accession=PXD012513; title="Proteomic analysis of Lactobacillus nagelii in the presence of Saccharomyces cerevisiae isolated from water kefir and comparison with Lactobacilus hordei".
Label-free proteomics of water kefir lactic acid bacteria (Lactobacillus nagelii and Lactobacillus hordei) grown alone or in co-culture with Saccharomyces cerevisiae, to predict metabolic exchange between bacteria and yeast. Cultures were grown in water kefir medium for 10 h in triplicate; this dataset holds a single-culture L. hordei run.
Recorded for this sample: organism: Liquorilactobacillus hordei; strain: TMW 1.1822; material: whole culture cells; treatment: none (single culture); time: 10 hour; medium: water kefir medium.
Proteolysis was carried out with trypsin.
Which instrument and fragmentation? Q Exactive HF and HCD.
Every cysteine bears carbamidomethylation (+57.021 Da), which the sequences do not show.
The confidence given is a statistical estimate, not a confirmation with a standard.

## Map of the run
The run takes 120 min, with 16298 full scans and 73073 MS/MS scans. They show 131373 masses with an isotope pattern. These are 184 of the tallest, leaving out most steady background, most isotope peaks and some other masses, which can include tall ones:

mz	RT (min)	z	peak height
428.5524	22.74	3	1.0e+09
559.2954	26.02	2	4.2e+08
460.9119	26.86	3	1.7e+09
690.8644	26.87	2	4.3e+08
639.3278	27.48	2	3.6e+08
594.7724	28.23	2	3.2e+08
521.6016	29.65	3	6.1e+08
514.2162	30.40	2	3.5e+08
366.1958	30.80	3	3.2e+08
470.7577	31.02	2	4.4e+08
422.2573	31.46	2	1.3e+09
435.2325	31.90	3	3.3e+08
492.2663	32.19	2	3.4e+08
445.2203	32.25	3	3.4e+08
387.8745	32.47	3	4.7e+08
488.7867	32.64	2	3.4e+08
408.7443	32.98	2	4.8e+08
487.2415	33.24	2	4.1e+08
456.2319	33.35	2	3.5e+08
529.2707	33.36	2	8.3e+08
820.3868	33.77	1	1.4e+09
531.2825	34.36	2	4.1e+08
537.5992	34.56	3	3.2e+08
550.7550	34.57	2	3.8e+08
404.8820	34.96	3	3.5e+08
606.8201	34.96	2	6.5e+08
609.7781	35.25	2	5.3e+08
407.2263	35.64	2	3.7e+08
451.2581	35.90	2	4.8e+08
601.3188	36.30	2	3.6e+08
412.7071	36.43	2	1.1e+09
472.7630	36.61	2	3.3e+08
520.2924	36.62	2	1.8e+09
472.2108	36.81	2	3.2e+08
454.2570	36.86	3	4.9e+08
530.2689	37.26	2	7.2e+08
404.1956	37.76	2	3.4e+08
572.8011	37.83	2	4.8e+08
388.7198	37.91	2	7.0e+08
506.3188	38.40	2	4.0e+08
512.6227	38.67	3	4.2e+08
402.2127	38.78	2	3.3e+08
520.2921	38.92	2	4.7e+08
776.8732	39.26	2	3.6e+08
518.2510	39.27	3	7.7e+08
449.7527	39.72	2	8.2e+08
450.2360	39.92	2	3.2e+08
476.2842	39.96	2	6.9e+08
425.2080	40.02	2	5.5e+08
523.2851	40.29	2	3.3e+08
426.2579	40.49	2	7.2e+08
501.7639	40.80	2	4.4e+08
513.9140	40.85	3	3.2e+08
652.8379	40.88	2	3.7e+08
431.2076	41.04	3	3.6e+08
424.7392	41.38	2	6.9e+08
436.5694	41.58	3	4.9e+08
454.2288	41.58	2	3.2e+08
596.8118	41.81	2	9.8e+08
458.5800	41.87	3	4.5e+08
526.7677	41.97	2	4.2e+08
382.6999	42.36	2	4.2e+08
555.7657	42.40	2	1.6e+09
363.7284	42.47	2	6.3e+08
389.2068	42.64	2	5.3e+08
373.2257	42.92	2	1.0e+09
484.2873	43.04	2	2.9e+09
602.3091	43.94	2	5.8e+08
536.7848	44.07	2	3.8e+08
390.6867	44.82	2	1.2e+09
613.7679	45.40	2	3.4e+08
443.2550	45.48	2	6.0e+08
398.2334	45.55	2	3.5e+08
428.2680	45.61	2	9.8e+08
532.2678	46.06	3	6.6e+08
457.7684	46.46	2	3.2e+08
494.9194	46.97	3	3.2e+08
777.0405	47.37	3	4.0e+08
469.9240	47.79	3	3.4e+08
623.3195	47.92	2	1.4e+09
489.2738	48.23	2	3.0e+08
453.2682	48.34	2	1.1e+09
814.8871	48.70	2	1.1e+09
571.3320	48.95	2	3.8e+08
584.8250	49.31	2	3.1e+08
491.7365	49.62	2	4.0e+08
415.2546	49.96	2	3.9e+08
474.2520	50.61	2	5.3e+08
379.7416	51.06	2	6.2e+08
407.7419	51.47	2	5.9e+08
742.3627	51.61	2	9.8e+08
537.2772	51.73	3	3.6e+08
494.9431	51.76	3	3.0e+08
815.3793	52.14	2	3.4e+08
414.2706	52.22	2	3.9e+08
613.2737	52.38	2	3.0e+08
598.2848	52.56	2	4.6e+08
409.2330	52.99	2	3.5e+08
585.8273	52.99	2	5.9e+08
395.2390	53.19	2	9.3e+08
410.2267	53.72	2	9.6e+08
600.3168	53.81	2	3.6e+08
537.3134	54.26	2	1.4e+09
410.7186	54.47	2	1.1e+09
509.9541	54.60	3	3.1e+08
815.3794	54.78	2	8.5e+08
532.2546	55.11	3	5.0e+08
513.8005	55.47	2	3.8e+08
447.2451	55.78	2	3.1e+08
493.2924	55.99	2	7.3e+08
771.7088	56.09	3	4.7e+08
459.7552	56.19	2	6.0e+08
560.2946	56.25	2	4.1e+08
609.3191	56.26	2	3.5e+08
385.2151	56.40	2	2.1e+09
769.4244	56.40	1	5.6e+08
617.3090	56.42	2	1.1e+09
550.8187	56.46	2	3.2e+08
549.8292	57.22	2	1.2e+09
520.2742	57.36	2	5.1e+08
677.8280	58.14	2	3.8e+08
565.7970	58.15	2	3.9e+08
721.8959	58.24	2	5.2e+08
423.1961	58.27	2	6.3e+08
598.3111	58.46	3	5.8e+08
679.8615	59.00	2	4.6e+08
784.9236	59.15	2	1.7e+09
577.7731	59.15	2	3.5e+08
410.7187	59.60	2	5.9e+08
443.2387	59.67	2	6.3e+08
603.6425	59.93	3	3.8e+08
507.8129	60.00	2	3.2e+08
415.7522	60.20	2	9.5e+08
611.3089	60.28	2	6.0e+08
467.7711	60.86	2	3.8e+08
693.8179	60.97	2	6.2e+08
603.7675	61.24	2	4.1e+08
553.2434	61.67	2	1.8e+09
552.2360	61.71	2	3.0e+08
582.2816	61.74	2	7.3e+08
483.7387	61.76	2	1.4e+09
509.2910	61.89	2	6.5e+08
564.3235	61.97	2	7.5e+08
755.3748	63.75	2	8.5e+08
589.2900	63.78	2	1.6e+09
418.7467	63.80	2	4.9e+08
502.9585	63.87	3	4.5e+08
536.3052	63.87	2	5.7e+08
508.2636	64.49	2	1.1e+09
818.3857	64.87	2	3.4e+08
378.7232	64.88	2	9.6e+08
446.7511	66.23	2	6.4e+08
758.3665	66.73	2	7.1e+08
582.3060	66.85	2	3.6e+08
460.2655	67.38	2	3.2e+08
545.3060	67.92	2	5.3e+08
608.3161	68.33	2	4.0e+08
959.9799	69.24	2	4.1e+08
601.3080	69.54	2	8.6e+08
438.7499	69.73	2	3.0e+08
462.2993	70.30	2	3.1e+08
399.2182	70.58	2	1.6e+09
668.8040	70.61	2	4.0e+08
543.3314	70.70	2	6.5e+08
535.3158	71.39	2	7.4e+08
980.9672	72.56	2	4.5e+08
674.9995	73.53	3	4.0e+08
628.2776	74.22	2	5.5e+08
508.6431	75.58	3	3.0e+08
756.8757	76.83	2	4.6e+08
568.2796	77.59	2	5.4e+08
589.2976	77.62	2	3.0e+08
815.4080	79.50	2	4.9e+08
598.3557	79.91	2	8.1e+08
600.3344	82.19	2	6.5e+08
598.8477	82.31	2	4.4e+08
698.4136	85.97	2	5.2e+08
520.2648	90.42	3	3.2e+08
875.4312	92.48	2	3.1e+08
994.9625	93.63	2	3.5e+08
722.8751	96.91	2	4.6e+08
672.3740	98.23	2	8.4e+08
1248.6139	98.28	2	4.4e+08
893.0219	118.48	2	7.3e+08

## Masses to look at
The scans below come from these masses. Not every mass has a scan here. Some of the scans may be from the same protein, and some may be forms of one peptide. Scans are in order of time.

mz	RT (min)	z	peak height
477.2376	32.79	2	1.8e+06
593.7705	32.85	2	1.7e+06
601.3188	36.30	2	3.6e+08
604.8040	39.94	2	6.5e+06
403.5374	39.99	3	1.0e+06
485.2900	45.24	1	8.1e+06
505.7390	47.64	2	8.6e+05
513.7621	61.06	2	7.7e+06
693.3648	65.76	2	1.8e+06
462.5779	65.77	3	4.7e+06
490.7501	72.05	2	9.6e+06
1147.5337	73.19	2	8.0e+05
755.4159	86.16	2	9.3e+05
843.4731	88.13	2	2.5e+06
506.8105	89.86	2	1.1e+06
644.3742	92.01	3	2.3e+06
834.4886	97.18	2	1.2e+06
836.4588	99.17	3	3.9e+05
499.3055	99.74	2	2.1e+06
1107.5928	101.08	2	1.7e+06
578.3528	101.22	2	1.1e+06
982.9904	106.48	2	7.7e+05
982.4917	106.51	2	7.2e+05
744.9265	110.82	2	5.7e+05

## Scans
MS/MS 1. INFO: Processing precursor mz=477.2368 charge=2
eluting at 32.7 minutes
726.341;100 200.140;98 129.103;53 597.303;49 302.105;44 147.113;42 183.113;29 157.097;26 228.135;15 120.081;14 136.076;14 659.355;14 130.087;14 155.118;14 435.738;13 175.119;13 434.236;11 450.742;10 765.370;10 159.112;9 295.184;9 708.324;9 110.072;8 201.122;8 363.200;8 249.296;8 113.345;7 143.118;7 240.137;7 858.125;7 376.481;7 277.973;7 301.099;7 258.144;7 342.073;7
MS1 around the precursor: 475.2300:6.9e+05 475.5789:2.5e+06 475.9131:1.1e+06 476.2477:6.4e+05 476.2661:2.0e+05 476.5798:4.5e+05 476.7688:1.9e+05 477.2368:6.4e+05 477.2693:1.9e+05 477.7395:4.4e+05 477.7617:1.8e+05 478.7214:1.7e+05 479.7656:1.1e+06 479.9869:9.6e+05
Annotation: 136.076 (imm. Y), 175.119 (y1), 200.140 (a2), 228.135 (b2), 363.200 (y3), 434.236 (y4), 597.303 (y5), 708.324 (y6-H2O), 726.341 (y6)
Potential peptides: {"NIEYATSR": "99%"}
Protein: GntR family transcriptional regulator (BSQ49_08985, A0A3S6QS69, Liquorilactobacillus hordei)

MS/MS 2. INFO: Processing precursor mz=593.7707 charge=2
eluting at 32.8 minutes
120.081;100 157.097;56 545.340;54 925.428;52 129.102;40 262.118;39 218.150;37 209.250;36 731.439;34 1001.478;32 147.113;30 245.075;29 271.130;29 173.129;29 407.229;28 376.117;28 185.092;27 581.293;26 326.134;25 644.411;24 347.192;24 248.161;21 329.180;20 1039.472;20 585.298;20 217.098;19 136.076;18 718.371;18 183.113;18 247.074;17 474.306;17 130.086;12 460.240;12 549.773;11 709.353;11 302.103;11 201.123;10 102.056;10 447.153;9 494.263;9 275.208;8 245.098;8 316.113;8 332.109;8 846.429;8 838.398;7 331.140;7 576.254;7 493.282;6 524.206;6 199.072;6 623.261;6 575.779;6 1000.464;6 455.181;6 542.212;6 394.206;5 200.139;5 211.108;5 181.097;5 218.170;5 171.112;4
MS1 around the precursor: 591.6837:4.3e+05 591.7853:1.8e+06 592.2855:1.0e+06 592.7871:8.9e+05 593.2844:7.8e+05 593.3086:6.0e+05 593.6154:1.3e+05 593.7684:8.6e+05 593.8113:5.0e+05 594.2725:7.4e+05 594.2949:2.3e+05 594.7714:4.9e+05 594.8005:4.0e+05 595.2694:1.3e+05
Annotation: 102.056 (imm. E), 120.081 (imm. F), 129.102 (y1-H2O), 130.086 (y1-NH3), 136.076 (imm. Y), 147.113 (y1), 262.118 (b2), 331.140 (b3-H2O), 407.229 (y3), 494.263 (y4), 581.293 (y5), 709.353 (y6), 838.398 (y7), 925.428 (y8), 1039.472 (y9)
Potential peptides: {"FNSEQSSPYK": "99%"}
Protein: Decarboxylase (BSQ49_05755, A0A3Q8CYJ2, Liquorilactobacillus hordei)

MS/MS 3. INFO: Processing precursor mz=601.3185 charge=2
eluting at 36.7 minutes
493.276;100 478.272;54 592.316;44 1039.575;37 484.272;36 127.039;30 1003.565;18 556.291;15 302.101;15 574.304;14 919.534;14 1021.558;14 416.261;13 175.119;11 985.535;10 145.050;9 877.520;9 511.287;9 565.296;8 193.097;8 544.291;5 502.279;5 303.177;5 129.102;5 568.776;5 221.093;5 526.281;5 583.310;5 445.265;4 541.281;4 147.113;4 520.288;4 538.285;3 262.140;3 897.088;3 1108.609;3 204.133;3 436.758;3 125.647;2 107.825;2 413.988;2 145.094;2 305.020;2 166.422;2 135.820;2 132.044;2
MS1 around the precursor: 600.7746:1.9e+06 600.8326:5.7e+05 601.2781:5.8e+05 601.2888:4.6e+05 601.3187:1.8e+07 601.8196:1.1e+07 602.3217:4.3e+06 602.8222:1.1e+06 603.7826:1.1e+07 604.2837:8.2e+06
Annotation: no ion series assigned
Potential peptides: not identified

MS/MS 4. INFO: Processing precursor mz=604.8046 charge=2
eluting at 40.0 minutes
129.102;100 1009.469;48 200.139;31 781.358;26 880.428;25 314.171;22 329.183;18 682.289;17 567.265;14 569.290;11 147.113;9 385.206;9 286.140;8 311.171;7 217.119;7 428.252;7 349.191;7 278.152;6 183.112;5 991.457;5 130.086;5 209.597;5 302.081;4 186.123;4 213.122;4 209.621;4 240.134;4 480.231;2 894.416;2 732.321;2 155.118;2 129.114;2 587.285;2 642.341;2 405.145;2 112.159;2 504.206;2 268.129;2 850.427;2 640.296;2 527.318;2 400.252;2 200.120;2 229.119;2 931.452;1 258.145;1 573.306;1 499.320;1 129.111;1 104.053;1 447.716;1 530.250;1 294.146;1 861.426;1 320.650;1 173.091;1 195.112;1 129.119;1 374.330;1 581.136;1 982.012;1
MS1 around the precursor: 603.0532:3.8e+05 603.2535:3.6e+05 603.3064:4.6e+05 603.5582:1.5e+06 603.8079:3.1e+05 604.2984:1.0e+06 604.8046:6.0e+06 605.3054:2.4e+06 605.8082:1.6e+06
Annotation: 104.053 (imm. M), 129.102 (y1-H2O), 130.086 (y1-NH3), 147.113 (y1), 183.112 (b2-NH3), 200.139 (b2), 229.119 (int. EV), 240.134 (int. KE-H2O), 258.145 (int. KE), 278.152 (y2), 311.171 (b3-H2O), 314.171 (int. VVD), 329.183 (b3), 349.191 (y3), 405.145 (int. DSMA), 428.252 (b4), 480.231 (y4), 499.320 (a5), 527.318 (b5), 567.265 (y5), 569.290 (y10++), 642.341 (b6), 682.289 (y6), 781.358 (y7), 880.428 (y8), 931.452 (b9), 991.457 (y9-H2O), 1009.469 (y9)
Potential peptides: {"AKEVVDSMAMK": "99%"}
Protein: Bifunctional protein PyrR (pyrR, A0A3S6QN68, Liquorilactobacillus hordei)

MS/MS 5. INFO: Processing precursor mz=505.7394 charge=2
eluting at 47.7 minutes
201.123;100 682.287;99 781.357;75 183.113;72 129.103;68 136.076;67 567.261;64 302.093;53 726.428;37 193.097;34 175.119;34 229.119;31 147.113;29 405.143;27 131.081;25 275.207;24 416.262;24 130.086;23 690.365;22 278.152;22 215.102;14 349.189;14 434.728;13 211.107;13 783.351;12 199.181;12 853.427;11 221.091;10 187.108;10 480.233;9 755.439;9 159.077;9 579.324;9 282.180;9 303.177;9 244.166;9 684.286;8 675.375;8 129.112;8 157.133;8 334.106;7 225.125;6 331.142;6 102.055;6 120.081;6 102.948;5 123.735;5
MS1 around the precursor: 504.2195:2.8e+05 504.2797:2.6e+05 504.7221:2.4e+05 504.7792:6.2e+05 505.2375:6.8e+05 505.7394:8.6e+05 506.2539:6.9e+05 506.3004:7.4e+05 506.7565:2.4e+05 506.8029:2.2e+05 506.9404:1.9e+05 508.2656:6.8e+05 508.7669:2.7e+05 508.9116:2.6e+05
Annotation: 102.055 (a1), 129.103 (y1-H2O), 130.086 (y1-NH3), 147.113 (y1), 187.108 (int. VD-CO), 201.123 (a2), 211.107 (b2-H2O), 215.102 (int. VD), 229.119 (b2), 278.152 (y2), 334.106 (int. DSM), 349.189 (y3), 405.143 (int. DSMA), 480.233 (y4), 567.261 (y5), 682.287 (y6), 781.357 (y7)
Potential peptides: {"EVVDSMAMK as its M+1 isotope": "99%"}
Protein: Bifunctional protein PyrR (pyrR, A0A3S6QN68, Liquorilactobacillus hordei)

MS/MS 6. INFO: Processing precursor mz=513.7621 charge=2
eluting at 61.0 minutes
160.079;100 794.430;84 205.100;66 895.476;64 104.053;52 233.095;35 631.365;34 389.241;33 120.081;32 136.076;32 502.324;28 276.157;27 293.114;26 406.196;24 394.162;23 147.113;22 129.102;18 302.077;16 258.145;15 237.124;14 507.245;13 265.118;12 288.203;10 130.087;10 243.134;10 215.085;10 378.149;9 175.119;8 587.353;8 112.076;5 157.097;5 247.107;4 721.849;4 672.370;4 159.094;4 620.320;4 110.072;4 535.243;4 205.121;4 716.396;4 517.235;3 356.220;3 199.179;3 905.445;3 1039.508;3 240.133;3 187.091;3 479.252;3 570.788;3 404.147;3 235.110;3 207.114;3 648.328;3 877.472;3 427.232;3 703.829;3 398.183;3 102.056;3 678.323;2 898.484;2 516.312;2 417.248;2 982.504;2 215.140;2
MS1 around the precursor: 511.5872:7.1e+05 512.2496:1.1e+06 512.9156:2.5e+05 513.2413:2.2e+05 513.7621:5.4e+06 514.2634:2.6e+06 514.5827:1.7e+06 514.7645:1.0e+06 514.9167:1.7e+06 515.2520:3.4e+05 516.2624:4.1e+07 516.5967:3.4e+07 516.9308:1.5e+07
Annotation: 102.056 (imm. E), 104.053 (imm. M), 129.102 (y1-H2O), 130.087 (y1-NH3), 136.076 (imm. Y), 147.113 (y1), 205.100 (a2), 215.085 (b2-H2O), 215.140 (int. EI-CO), 233.095 (b2), 237.124 (int. TY-CO), 243.134 (int. EI), 247.107 (int. TY-H2O), 258.145 (y2-H2O), 265.118 (int. TY), 276.157 (y2), 293.114 (int. YE), 356.220 (int. EII), 378.149 (b3-H2O), 389.241 (y3), 394.162 (int. TYE), 406.196 (int. YEI), 502.324 (y4), 507.245 (int. TYEI), 631.365 (y5), 794.430 (y6), 877.472 (y7-H2O), 895.476 (y7)
Potential peptides: {"MTYEIIEK": "99%"}
Protein: Bifunctional protein PyrR (pyrR, A0A3S6QN68, Liquorilactobacillus hordei)

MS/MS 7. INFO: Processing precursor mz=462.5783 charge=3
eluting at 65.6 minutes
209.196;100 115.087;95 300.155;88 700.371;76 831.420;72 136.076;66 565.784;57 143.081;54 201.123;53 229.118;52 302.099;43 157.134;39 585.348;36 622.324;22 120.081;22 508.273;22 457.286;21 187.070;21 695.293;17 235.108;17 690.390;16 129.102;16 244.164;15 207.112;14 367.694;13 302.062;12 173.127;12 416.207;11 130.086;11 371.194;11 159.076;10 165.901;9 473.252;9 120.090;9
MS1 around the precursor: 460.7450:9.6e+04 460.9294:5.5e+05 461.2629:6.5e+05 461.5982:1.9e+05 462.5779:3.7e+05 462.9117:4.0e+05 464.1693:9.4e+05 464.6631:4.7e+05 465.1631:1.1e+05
Annotation: 115.087 (a2), 129.102 (y1-H2O), 130.086 (y1-NH3), 143.081 (b2), 159.076 (int. DA-CO), 187.070 (int. DA), 201.123 (int. LD-CO), 229.118 (int. LD), 244.164 (y2), 300.155 (int. ALD), 371.194 (b4), 416.207 (y7++), 457.286 (y4), 508.273 (y9++), 565.784 (y10++), 585.348 (y5), 622.324 (y11++), 700.371 (y6), 831.420 (y7)
Potential peptides: {"AALDALMDQGRPK": "99%"}
Protein: Bifunctional protein PyrR (pyrR, A0A3S6QN68, Liquorilactobacillus hordei)

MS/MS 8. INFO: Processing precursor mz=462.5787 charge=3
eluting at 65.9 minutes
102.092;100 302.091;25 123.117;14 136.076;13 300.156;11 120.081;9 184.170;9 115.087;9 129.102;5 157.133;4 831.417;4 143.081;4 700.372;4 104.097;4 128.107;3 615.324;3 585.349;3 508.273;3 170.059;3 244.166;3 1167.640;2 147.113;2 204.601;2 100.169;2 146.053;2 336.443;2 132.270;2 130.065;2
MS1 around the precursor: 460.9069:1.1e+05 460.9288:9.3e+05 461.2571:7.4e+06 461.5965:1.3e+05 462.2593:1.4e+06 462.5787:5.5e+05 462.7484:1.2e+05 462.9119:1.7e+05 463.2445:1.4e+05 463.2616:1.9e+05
The same precursor as scan 7 and at about the same time. The peaks in common include that scan's b2, y2, y5, y6, y7 and y9++.
Annotation: 115.087 (a2), 129.102 (y1-H2O), 143.081 (b2), 147.113 (y1), 244.166 (y2), 508.273 (y9++), 585.349 (y5), 700.372 (y6), 831.417 (y7)
Potential peptides: {"AALDALMDQGRPK": "90%"}
Protein: Bifunctional protein PyrR (pyrR, A0A3S6QN68, Liquorilactobacillus hordei)

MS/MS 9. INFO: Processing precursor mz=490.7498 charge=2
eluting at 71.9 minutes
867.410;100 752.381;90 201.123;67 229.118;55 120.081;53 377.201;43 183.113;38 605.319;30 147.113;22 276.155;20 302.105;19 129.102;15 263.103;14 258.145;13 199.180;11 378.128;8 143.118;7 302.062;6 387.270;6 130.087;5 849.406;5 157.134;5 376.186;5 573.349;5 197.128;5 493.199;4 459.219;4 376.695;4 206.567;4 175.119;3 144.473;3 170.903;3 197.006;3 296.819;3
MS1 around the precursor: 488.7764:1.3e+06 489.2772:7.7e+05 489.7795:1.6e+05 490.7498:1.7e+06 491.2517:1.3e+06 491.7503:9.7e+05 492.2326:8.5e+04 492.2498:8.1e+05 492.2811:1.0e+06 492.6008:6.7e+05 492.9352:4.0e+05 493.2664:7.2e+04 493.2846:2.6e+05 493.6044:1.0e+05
Annotation: 120.081 (imm. F), 129.102 (y1-H2O), 130.087 (y1-NH3), 147.113 (y1), 201.123 (a2), 229.118 (b2), 258.145 (y2-H2O), 263.103 (int. DF), 276.155 (y2), 376.186 (b3), 376.695 (y6++), 377.201 (y3), 378.128 (int. DFD), 605.319 (y5), 752.381 (y6), 849.406 (y7-H2O), 867.410 (y7)
Potential peptides: {"LDFDITEK": "99%"}
Protein: Bifunctional protein PyrR (pyrR, A0A3S6QN68, Liquorilactobacillus hordei)

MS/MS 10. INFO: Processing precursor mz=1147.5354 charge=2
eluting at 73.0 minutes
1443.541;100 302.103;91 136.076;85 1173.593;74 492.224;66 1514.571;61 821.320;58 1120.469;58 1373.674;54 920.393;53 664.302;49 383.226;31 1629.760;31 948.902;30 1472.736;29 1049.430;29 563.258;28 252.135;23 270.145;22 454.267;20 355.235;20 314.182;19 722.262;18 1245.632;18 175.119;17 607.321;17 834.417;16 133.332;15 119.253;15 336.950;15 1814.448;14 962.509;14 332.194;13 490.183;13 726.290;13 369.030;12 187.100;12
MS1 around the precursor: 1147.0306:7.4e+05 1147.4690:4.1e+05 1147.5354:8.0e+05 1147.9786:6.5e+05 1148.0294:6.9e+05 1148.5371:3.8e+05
Annotation: no ion series assigned
Potential peptides: unidentified

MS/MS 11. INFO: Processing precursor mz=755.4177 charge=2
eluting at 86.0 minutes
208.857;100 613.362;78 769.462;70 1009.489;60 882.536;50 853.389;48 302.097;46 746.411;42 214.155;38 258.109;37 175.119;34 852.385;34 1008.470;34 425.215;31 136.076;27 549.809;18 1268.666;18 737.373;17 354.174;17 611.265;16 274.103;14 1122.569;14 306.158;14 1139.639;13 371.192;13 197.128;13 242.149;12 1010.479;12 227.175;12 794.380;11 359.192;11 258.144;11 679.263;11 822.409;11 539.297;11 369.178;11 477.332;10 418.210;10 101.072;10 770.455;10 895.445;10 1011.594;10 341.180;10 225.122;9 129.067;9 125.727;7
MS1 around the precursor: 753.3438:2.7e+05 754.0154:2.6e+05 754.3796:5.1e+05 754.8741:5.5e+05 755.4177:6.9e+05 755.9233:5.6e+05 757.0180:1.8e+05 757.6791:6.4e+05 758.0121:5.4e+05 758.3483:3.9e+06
Annotation: 101.072 (a1), 175.119 (y1), 214.155 (a2), 225.122 (b2-NH3), 242.149 (b2), 371.192 (b3), 611.265 (b5-NH3), 613.362 (y5), 746.411 (p-H2O++), 769.462 (y7), 882.536 (y8), 1011.594 (y9), 1139.639 (y10), 1268.666 (y11)
Potential peptides: {"QIEQELGVPIIDR": "99%"}
Protein: LysR family transcriptional regulator (BSQ49_01190, A0A3Q8CC32, Liquorilactobacillus hordei)

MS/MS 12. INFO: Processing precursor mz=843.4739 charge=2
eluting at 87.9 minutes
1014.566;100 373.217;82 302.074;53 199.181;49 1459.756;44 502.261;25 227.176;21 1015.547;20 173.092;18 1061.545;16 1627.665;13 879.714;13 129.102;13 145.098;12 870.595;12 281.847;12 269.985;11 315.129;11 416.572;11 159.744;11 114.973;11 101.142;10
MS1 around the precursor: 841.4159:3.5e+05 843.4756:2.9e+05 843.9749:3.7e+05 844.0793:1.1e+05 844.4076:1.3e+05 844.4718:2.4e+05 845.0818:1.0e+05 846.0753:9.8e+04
Annotation: 199.181 (a2), 227.176 (b2), 373.217 (y3), 502.261 (y4), 1014.566 (y9), 1459.756 (y14)
Potential peptides: {"ILSGSTIGQTLLEPTR": "90%"}
Protein: Phosphoribosylformylglycinamidine cyclo-ligase (purM, A0A3S6QN91, Liquorilactobacillus hordei)

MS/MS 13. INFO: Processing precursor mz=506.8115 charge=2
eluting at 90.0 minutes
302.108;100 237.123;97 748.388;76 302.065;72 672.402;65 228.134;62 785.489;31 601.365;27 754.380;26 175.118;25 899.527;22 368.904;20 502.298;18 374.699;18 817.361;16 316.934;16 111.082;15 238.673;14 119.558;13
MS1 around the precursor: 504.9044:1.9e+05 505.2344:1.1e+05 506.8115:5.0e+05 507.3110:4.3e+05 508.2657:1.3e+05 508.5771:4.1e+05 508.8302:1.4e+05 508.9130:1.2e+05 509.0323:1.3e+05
Annotation: 175.118 (y1), 228.134 (b2), 502.298 (y4), 601.365 (y5), 672.402 (y6), 785.489 (y7), 899.527 (y8)
Potential peptides: {"INLAVLVDR": "99%"}
Protein: Bifunctional protein PyrR (pyrR, A0A3S6QN68, Liquorilactobacillus hordei)

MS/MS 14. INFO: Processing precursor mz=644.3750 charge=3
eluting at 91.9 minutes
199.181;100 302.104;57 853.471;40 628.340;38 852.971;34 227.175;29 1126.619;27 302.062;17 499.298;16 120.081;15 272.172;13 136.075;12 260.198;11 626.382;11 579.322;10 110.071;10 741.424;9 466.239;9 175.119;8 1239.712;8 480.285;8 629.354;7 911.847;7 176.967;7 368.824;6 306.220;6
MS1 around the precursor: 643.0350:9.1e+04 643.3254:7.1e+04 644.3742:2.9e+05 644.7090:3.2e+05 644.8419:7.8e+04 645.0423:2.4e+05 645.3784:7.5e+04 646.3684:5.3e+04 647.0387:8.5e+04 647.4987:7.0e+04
Annotation: 110.071 (imm. H), 175.119 (y1), 199.181 (a2), 227.175 (b2), 272.172 (y2), 499.298 (y4), 628.340 (y5), 741.424 (y6), 852.971 (y17++), 853.471 (y17++ iso1), 1126.619 (y11), 1239.712 (y12)
Potential peptides: {"IIAGISHITGGGLIENLPR": "90%"}
Protein: Phosphoribosylformylglycinamidine cyclo-ligase (purM, A0A3S6QN91, Liquorilactobacillus hordei)

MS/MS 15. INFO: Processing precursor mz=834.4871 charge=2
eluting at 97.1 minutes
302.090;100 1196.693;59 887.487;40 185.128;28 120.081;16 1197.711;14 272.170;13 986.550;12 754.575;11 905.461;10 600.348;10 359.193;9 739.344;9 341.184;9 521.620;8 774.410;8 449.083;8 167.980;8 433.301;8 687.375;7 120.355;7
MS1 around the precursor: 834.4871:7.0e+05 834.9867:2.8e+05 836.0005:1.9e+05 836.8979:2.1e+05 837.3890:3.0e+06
Annotation: 185.128 (b2), 600.348 (y6), 687.375 (y7), 774.410 (y8), 887.487 (y9), 986.550 (y10), 1196.693 (y12)
Potential peptides: {"ALLSSPLVLSSPGSAIR": "90%"}
Protein: LysR family transcriptional regulator (BSQ49_01190, A0A3Q8CC32, Liquorilactobacillus hordei)

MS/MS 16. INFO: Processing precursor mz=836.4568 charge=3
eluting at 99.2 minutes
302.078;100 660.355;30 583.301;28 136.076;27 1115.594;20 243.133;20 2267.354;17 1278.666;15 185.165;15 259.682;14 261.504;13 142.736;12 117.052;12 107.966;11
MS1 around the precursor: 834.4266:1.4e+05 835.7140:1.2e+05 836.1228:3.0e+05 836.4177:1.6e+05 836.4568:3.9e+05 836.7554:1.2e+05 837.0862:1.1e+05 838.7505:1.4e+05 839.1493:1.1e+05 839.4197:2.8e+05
Annotation: 136.076 (imm. Y), 583.301 (b10++), 660.355 (y6), 1115.594 (y10), 1278.666 (b11)
Potential peptides: {"YLQEHPAVNLILVENIPTVSEK as its M+1 isotope": "60%"}
Protein: LysR family transcriptional regulator (BSQ49_01190, A0A3Q8CC32, Liquorilactobacillus hordei), if the peptide is right

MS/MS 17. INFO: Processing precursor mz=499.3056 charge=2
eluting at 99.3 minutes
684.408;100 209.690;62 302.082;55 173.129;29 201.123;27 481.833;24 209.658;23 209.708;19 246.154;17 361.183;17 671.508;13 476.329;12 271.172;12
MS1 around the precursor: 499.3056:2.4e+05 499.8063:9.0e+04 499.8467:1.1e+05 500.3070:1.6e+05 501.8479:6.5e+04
Annotation: 173.129 (a2), 201.123 (b2), 246.154 (y2), 361.183 (y3), 684.408 (y6)
Potential peptides: {"SLLPLLDAR": "99%"}
Protein: Phosphoribosylformylglycinamidine cyclo-ligase (purM, A0A3S6QN91, Liquorilactobacillus hordei)

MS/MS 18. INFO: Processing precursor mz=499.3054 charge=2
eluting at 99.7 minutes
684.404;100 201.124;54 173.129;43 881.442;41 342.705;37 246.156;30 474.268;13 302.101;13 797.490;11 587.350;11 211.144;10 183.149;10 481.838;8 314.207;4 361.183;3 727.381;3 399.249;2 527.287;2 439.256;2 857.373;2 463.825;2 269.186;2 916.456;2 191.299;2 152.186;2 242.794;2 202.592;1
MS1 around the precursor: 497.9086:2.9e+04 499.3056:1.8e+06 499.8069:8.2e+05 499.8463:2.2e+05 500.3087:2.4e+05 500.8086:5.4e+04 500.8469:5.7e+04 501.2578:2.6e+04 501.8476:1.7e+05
Same precursor as scan 17 and at about the same time. The peaks in common include that scan's b2, y2, y3 and y6.
Annotation: 173.129 (a2), 183.149 (int. LP-CO), 201.124 (b2), 211.144 (int. LP), 246.156 (y2), 314.207 (b3), 342.705 (y6++), 361.183 (y3), 399.249 (y7++), 439.256 (int. PLLD), 474.268 (y4), 587.350 (y5), 684.404 (y6), 797.490 (y7)
Potential peptides: {"SLLPLLDAR": "99%"}
Protein: Phosphoribosylformylglycinamidine cyclo-ligase (purM, A0A3S6QN91, Liquorilactobacillus hordei)

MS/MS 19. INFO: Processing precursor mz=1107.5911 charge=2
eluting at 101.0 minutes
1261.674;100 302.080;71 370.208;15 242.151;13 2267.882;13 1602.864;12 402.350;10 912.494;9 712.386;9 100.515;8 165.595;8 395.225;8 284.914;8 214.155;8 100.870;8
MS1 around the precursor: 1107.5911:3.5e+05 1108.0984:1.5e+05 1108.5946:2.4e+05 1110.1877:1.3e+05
Annotation: 214.155 (a2), 242.151 (b2), 370.208 (b3), 1261.674 (y11), 1602.864 (y15)
Potential peptides: {"LQQLEGANVPVGELDISLYR": "60%"}
Protein: Bifunctional protein PyrR (pyrR, A0A3S6QN68, Liquorilactobacillus hordei), if the peptide is right

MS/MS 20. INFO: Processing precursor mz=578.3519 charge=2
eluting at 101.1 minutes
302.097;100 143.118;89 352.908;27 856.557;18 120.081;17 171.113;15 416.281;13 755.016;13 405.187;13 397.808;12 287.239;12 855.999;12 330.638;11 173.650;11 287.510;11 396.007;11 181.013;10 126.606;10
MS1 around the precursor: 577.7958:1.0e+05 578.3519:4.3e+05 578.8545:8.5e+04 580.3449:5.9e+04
Annotation: 143.118 (a2), 171.113 (b2), 416.281 (y4), 856.557 (y8)
Potential peptides: {"GIEDLVIVGIK": "90%"}
Protein: Bifunctional protein PyrR (pyrR, A0A3S6QN68, Liquorilactobacillus hordei)

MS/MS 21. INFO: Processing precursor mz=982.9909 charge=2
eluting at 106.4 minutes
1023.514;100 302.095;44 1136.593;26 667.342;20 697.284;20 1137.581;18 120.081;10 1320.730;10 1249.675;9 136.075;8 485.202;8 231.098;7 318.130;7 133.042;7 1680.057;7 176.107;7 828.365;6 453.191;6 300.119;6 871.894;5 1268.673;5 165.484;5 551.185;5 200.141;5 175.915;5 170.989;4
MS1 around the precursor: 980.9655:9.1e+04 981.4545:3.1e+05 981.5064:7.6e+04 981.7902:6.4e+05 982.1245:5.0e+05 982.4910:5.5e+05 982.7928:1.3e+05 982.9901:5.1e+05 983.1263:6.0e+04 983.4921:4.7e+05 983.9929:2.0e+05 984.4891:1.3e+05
Annotation: 120.081 (imm. F), 136.075 (imm. Y), 231.098 (b2), 300.119 (b3-H2O), 318.130 (b3), 485.202 (int. SYYA), 667.342 (y5), 697.284 (b6-H2O), 828.365 (b7), 1023.514 (y9), 1136.593 (y10), 1249.675 (y11), 1320.730 (y12)
Potential peptides: {"TESYYAIIPATSPFFEK as its M+1 isotope": "90%"}
Protein: LysR family transcriptional regulator (BSQ49_01190, A0A3Q8CC32, Liquorilactobacillus hordei)

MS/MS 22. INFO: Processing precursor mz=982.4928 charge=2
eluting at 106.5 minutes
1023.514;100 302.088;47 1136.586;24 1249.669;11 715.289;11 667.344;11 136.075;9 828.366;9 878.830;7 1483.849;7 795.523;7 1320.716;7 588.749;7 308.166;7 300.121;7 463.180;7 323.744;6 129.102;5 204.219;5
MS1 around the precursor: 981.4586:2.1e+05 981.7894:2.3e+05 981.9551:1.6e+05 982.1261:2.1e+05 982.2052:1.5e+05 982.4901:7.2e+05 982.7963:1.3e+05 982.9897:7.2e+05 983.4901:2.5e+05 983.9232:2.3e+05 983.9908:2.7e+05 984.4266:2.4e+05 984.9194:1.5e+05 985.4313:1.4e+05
Annotation: 129.102 (y1-H2O), 136.075 (imm. Y), 300.121 (b3-H2O), 463.180 (b4-H2O), 667.344 (y5), 715.289 (b6), 828.366 (b7), 1023.514 (y9), 1136.586 (y10), 1249.669 (y11), 1320.716 (y12)
Potential peptides: {"TESYYAIIPATSPFFEK": "90%"}
Protein: LysR family transcriptional regulator (BSQ49_01190, A0A3Q8CC32, Liquorilactobacillus hordei)

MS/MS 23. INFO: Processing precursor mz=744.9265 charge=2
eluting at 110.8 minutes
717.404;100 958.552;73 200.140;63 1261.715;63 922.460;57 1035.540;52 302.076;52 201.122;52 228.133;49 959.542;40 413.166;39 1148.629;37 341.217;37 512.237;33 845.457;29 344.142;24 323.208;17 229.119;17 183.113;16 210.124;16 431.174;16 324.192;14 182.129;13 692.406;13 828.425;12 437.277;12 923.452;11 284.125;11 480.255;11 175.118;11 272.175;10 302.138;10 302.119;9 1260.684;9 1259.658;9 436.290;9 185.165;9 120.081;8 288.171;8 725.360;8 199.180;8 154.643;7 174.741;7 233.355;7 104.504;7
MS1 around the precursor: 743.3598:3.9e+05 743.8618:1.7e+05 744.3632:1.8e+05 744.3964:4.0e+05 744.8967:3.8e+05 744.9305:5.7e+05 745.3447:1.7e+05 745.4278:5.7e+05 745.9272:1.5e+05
Annotation: 120.081 (imm. F), 175.118 (y1), 200.140 (a2), 201.122 (int. ID-CO), 210.124 (b2-H2O), 228.133 (b2), 229.119 (int. ID), 323.208 (b3-H2O), 324.192 (b3-NH3), 341.217 (b3), 344.142 (int. IDD), 436.290 (b4-H2O), 437.277 (b4-NH3), 480.255 (y4), 692.406 (y6), 922.460 (y8), 1035.540 (y9), 1148.629 (y10), 1261.715 (y11)
Potential peptides: {"QVILIDDVLFTGR": "99%"}
Protein: Bifunctional protein PyrR (pyrR, A0A3S6QN68, Liquorilactobacillus hordei)

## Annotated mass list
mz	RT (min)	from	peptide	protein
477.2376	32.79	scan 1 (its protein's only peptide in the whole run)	NIEYATSR	GntR family transcriptional regulator (A0A3S6QS69) (rests on one peptide)
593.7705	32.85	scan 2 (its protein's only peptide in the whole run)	FNSEQSSPYK	Decarboxylase (A0A3Q8CYJ2) (rests on one peptide)
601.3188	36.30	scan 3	unknown	-
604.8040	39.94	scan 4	AKEVVDSMAMK	pyrR
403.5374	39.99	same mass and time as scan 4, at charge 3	AKEVVDSMAMK	pyrR
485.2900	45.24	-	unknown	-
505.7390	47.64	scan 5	EVVDSMAMK as its M+1 isotope	pyrR
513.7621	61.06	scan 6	MTYEIIEK	pyrR
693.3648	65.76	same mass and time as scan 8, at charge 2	AALDALMDQGRPK	pyrR
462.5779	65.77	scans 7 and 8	AALDALMDQGRPK	pyrR
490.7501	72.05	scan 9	LDFDITEK	pyrR
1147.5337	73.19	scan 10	unknown	-
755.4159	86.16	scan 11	QIEQELGVPIIDR	LysR family transcriptional regulator (A0A3Q8CC32)
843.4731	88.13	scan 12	ILSGSTIGQTLLEPTR	purM
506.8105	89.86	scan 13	INLAVLVDR	pyrR
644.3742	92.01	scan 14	IIAGISHITGGGLIENLPR	purM
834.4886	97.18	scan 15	ALLSSPLVLSSPGSAIR	LysR family transcriptional regulator (A0A3Q8CC32)
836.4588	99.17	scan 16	YLQEHPAVNLILVENIPTVSEK as its M+1 isotope (uncertain)	LysR family transcriptional regulator (A0A3Q8CC32), if the peptide is right
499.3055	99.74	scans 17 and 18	SLLPLLDAR	purM
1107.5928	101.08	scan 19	LQQLEGANVPVGELDISLYR (uncertain)	pyrR, if the peptide is right
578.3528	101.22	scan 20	GIEDLVIVGIK	pyrR
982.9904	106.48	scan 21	TESYYAIIPATSPFFEK as its M+1 isotope	LysR family transcriptional regulator (A0A3Q8CC32)
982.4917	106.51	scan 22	TESYYAIIPATSPFFEK	LysR family transcriptional regulator (A0A3Q8CC32)
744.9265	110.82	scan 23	QVILIDDVLFTGR	pyrR

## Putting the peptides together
- Scans 4, 5, 6, 7, 8, 9, 13, 20 and 23: 8 peptides of Bifunctional protein PyrR (pyrR, A0A3S6QN68, Liquorilactobacillus hordei). These scans cover residues 2-12, 18-25, 28-38, 90-110, 114-126 and 128-136 of its 178 residues. Scan 19 may belong here too.
- Scans 11, 15, 21 and 22: 3 peptides of LysR family transcriptional regulator (BSQ49_01190, A0A3Q8CC32, Liquorilactobacillus hordei). These scans cover residues 42-54, 167-183 and 197-213 of its 305 residues. Scan 16 may belong here too.
- Scans 12, 14, 17 and 18: 3 peptides of Phosphoribosylformylglycinamidine cyclo-ligase (purM, A0A3S6QN91, Liquorilactobacillus hordei). These scans cover residues 211-226 and 231-258 of its 345 residues.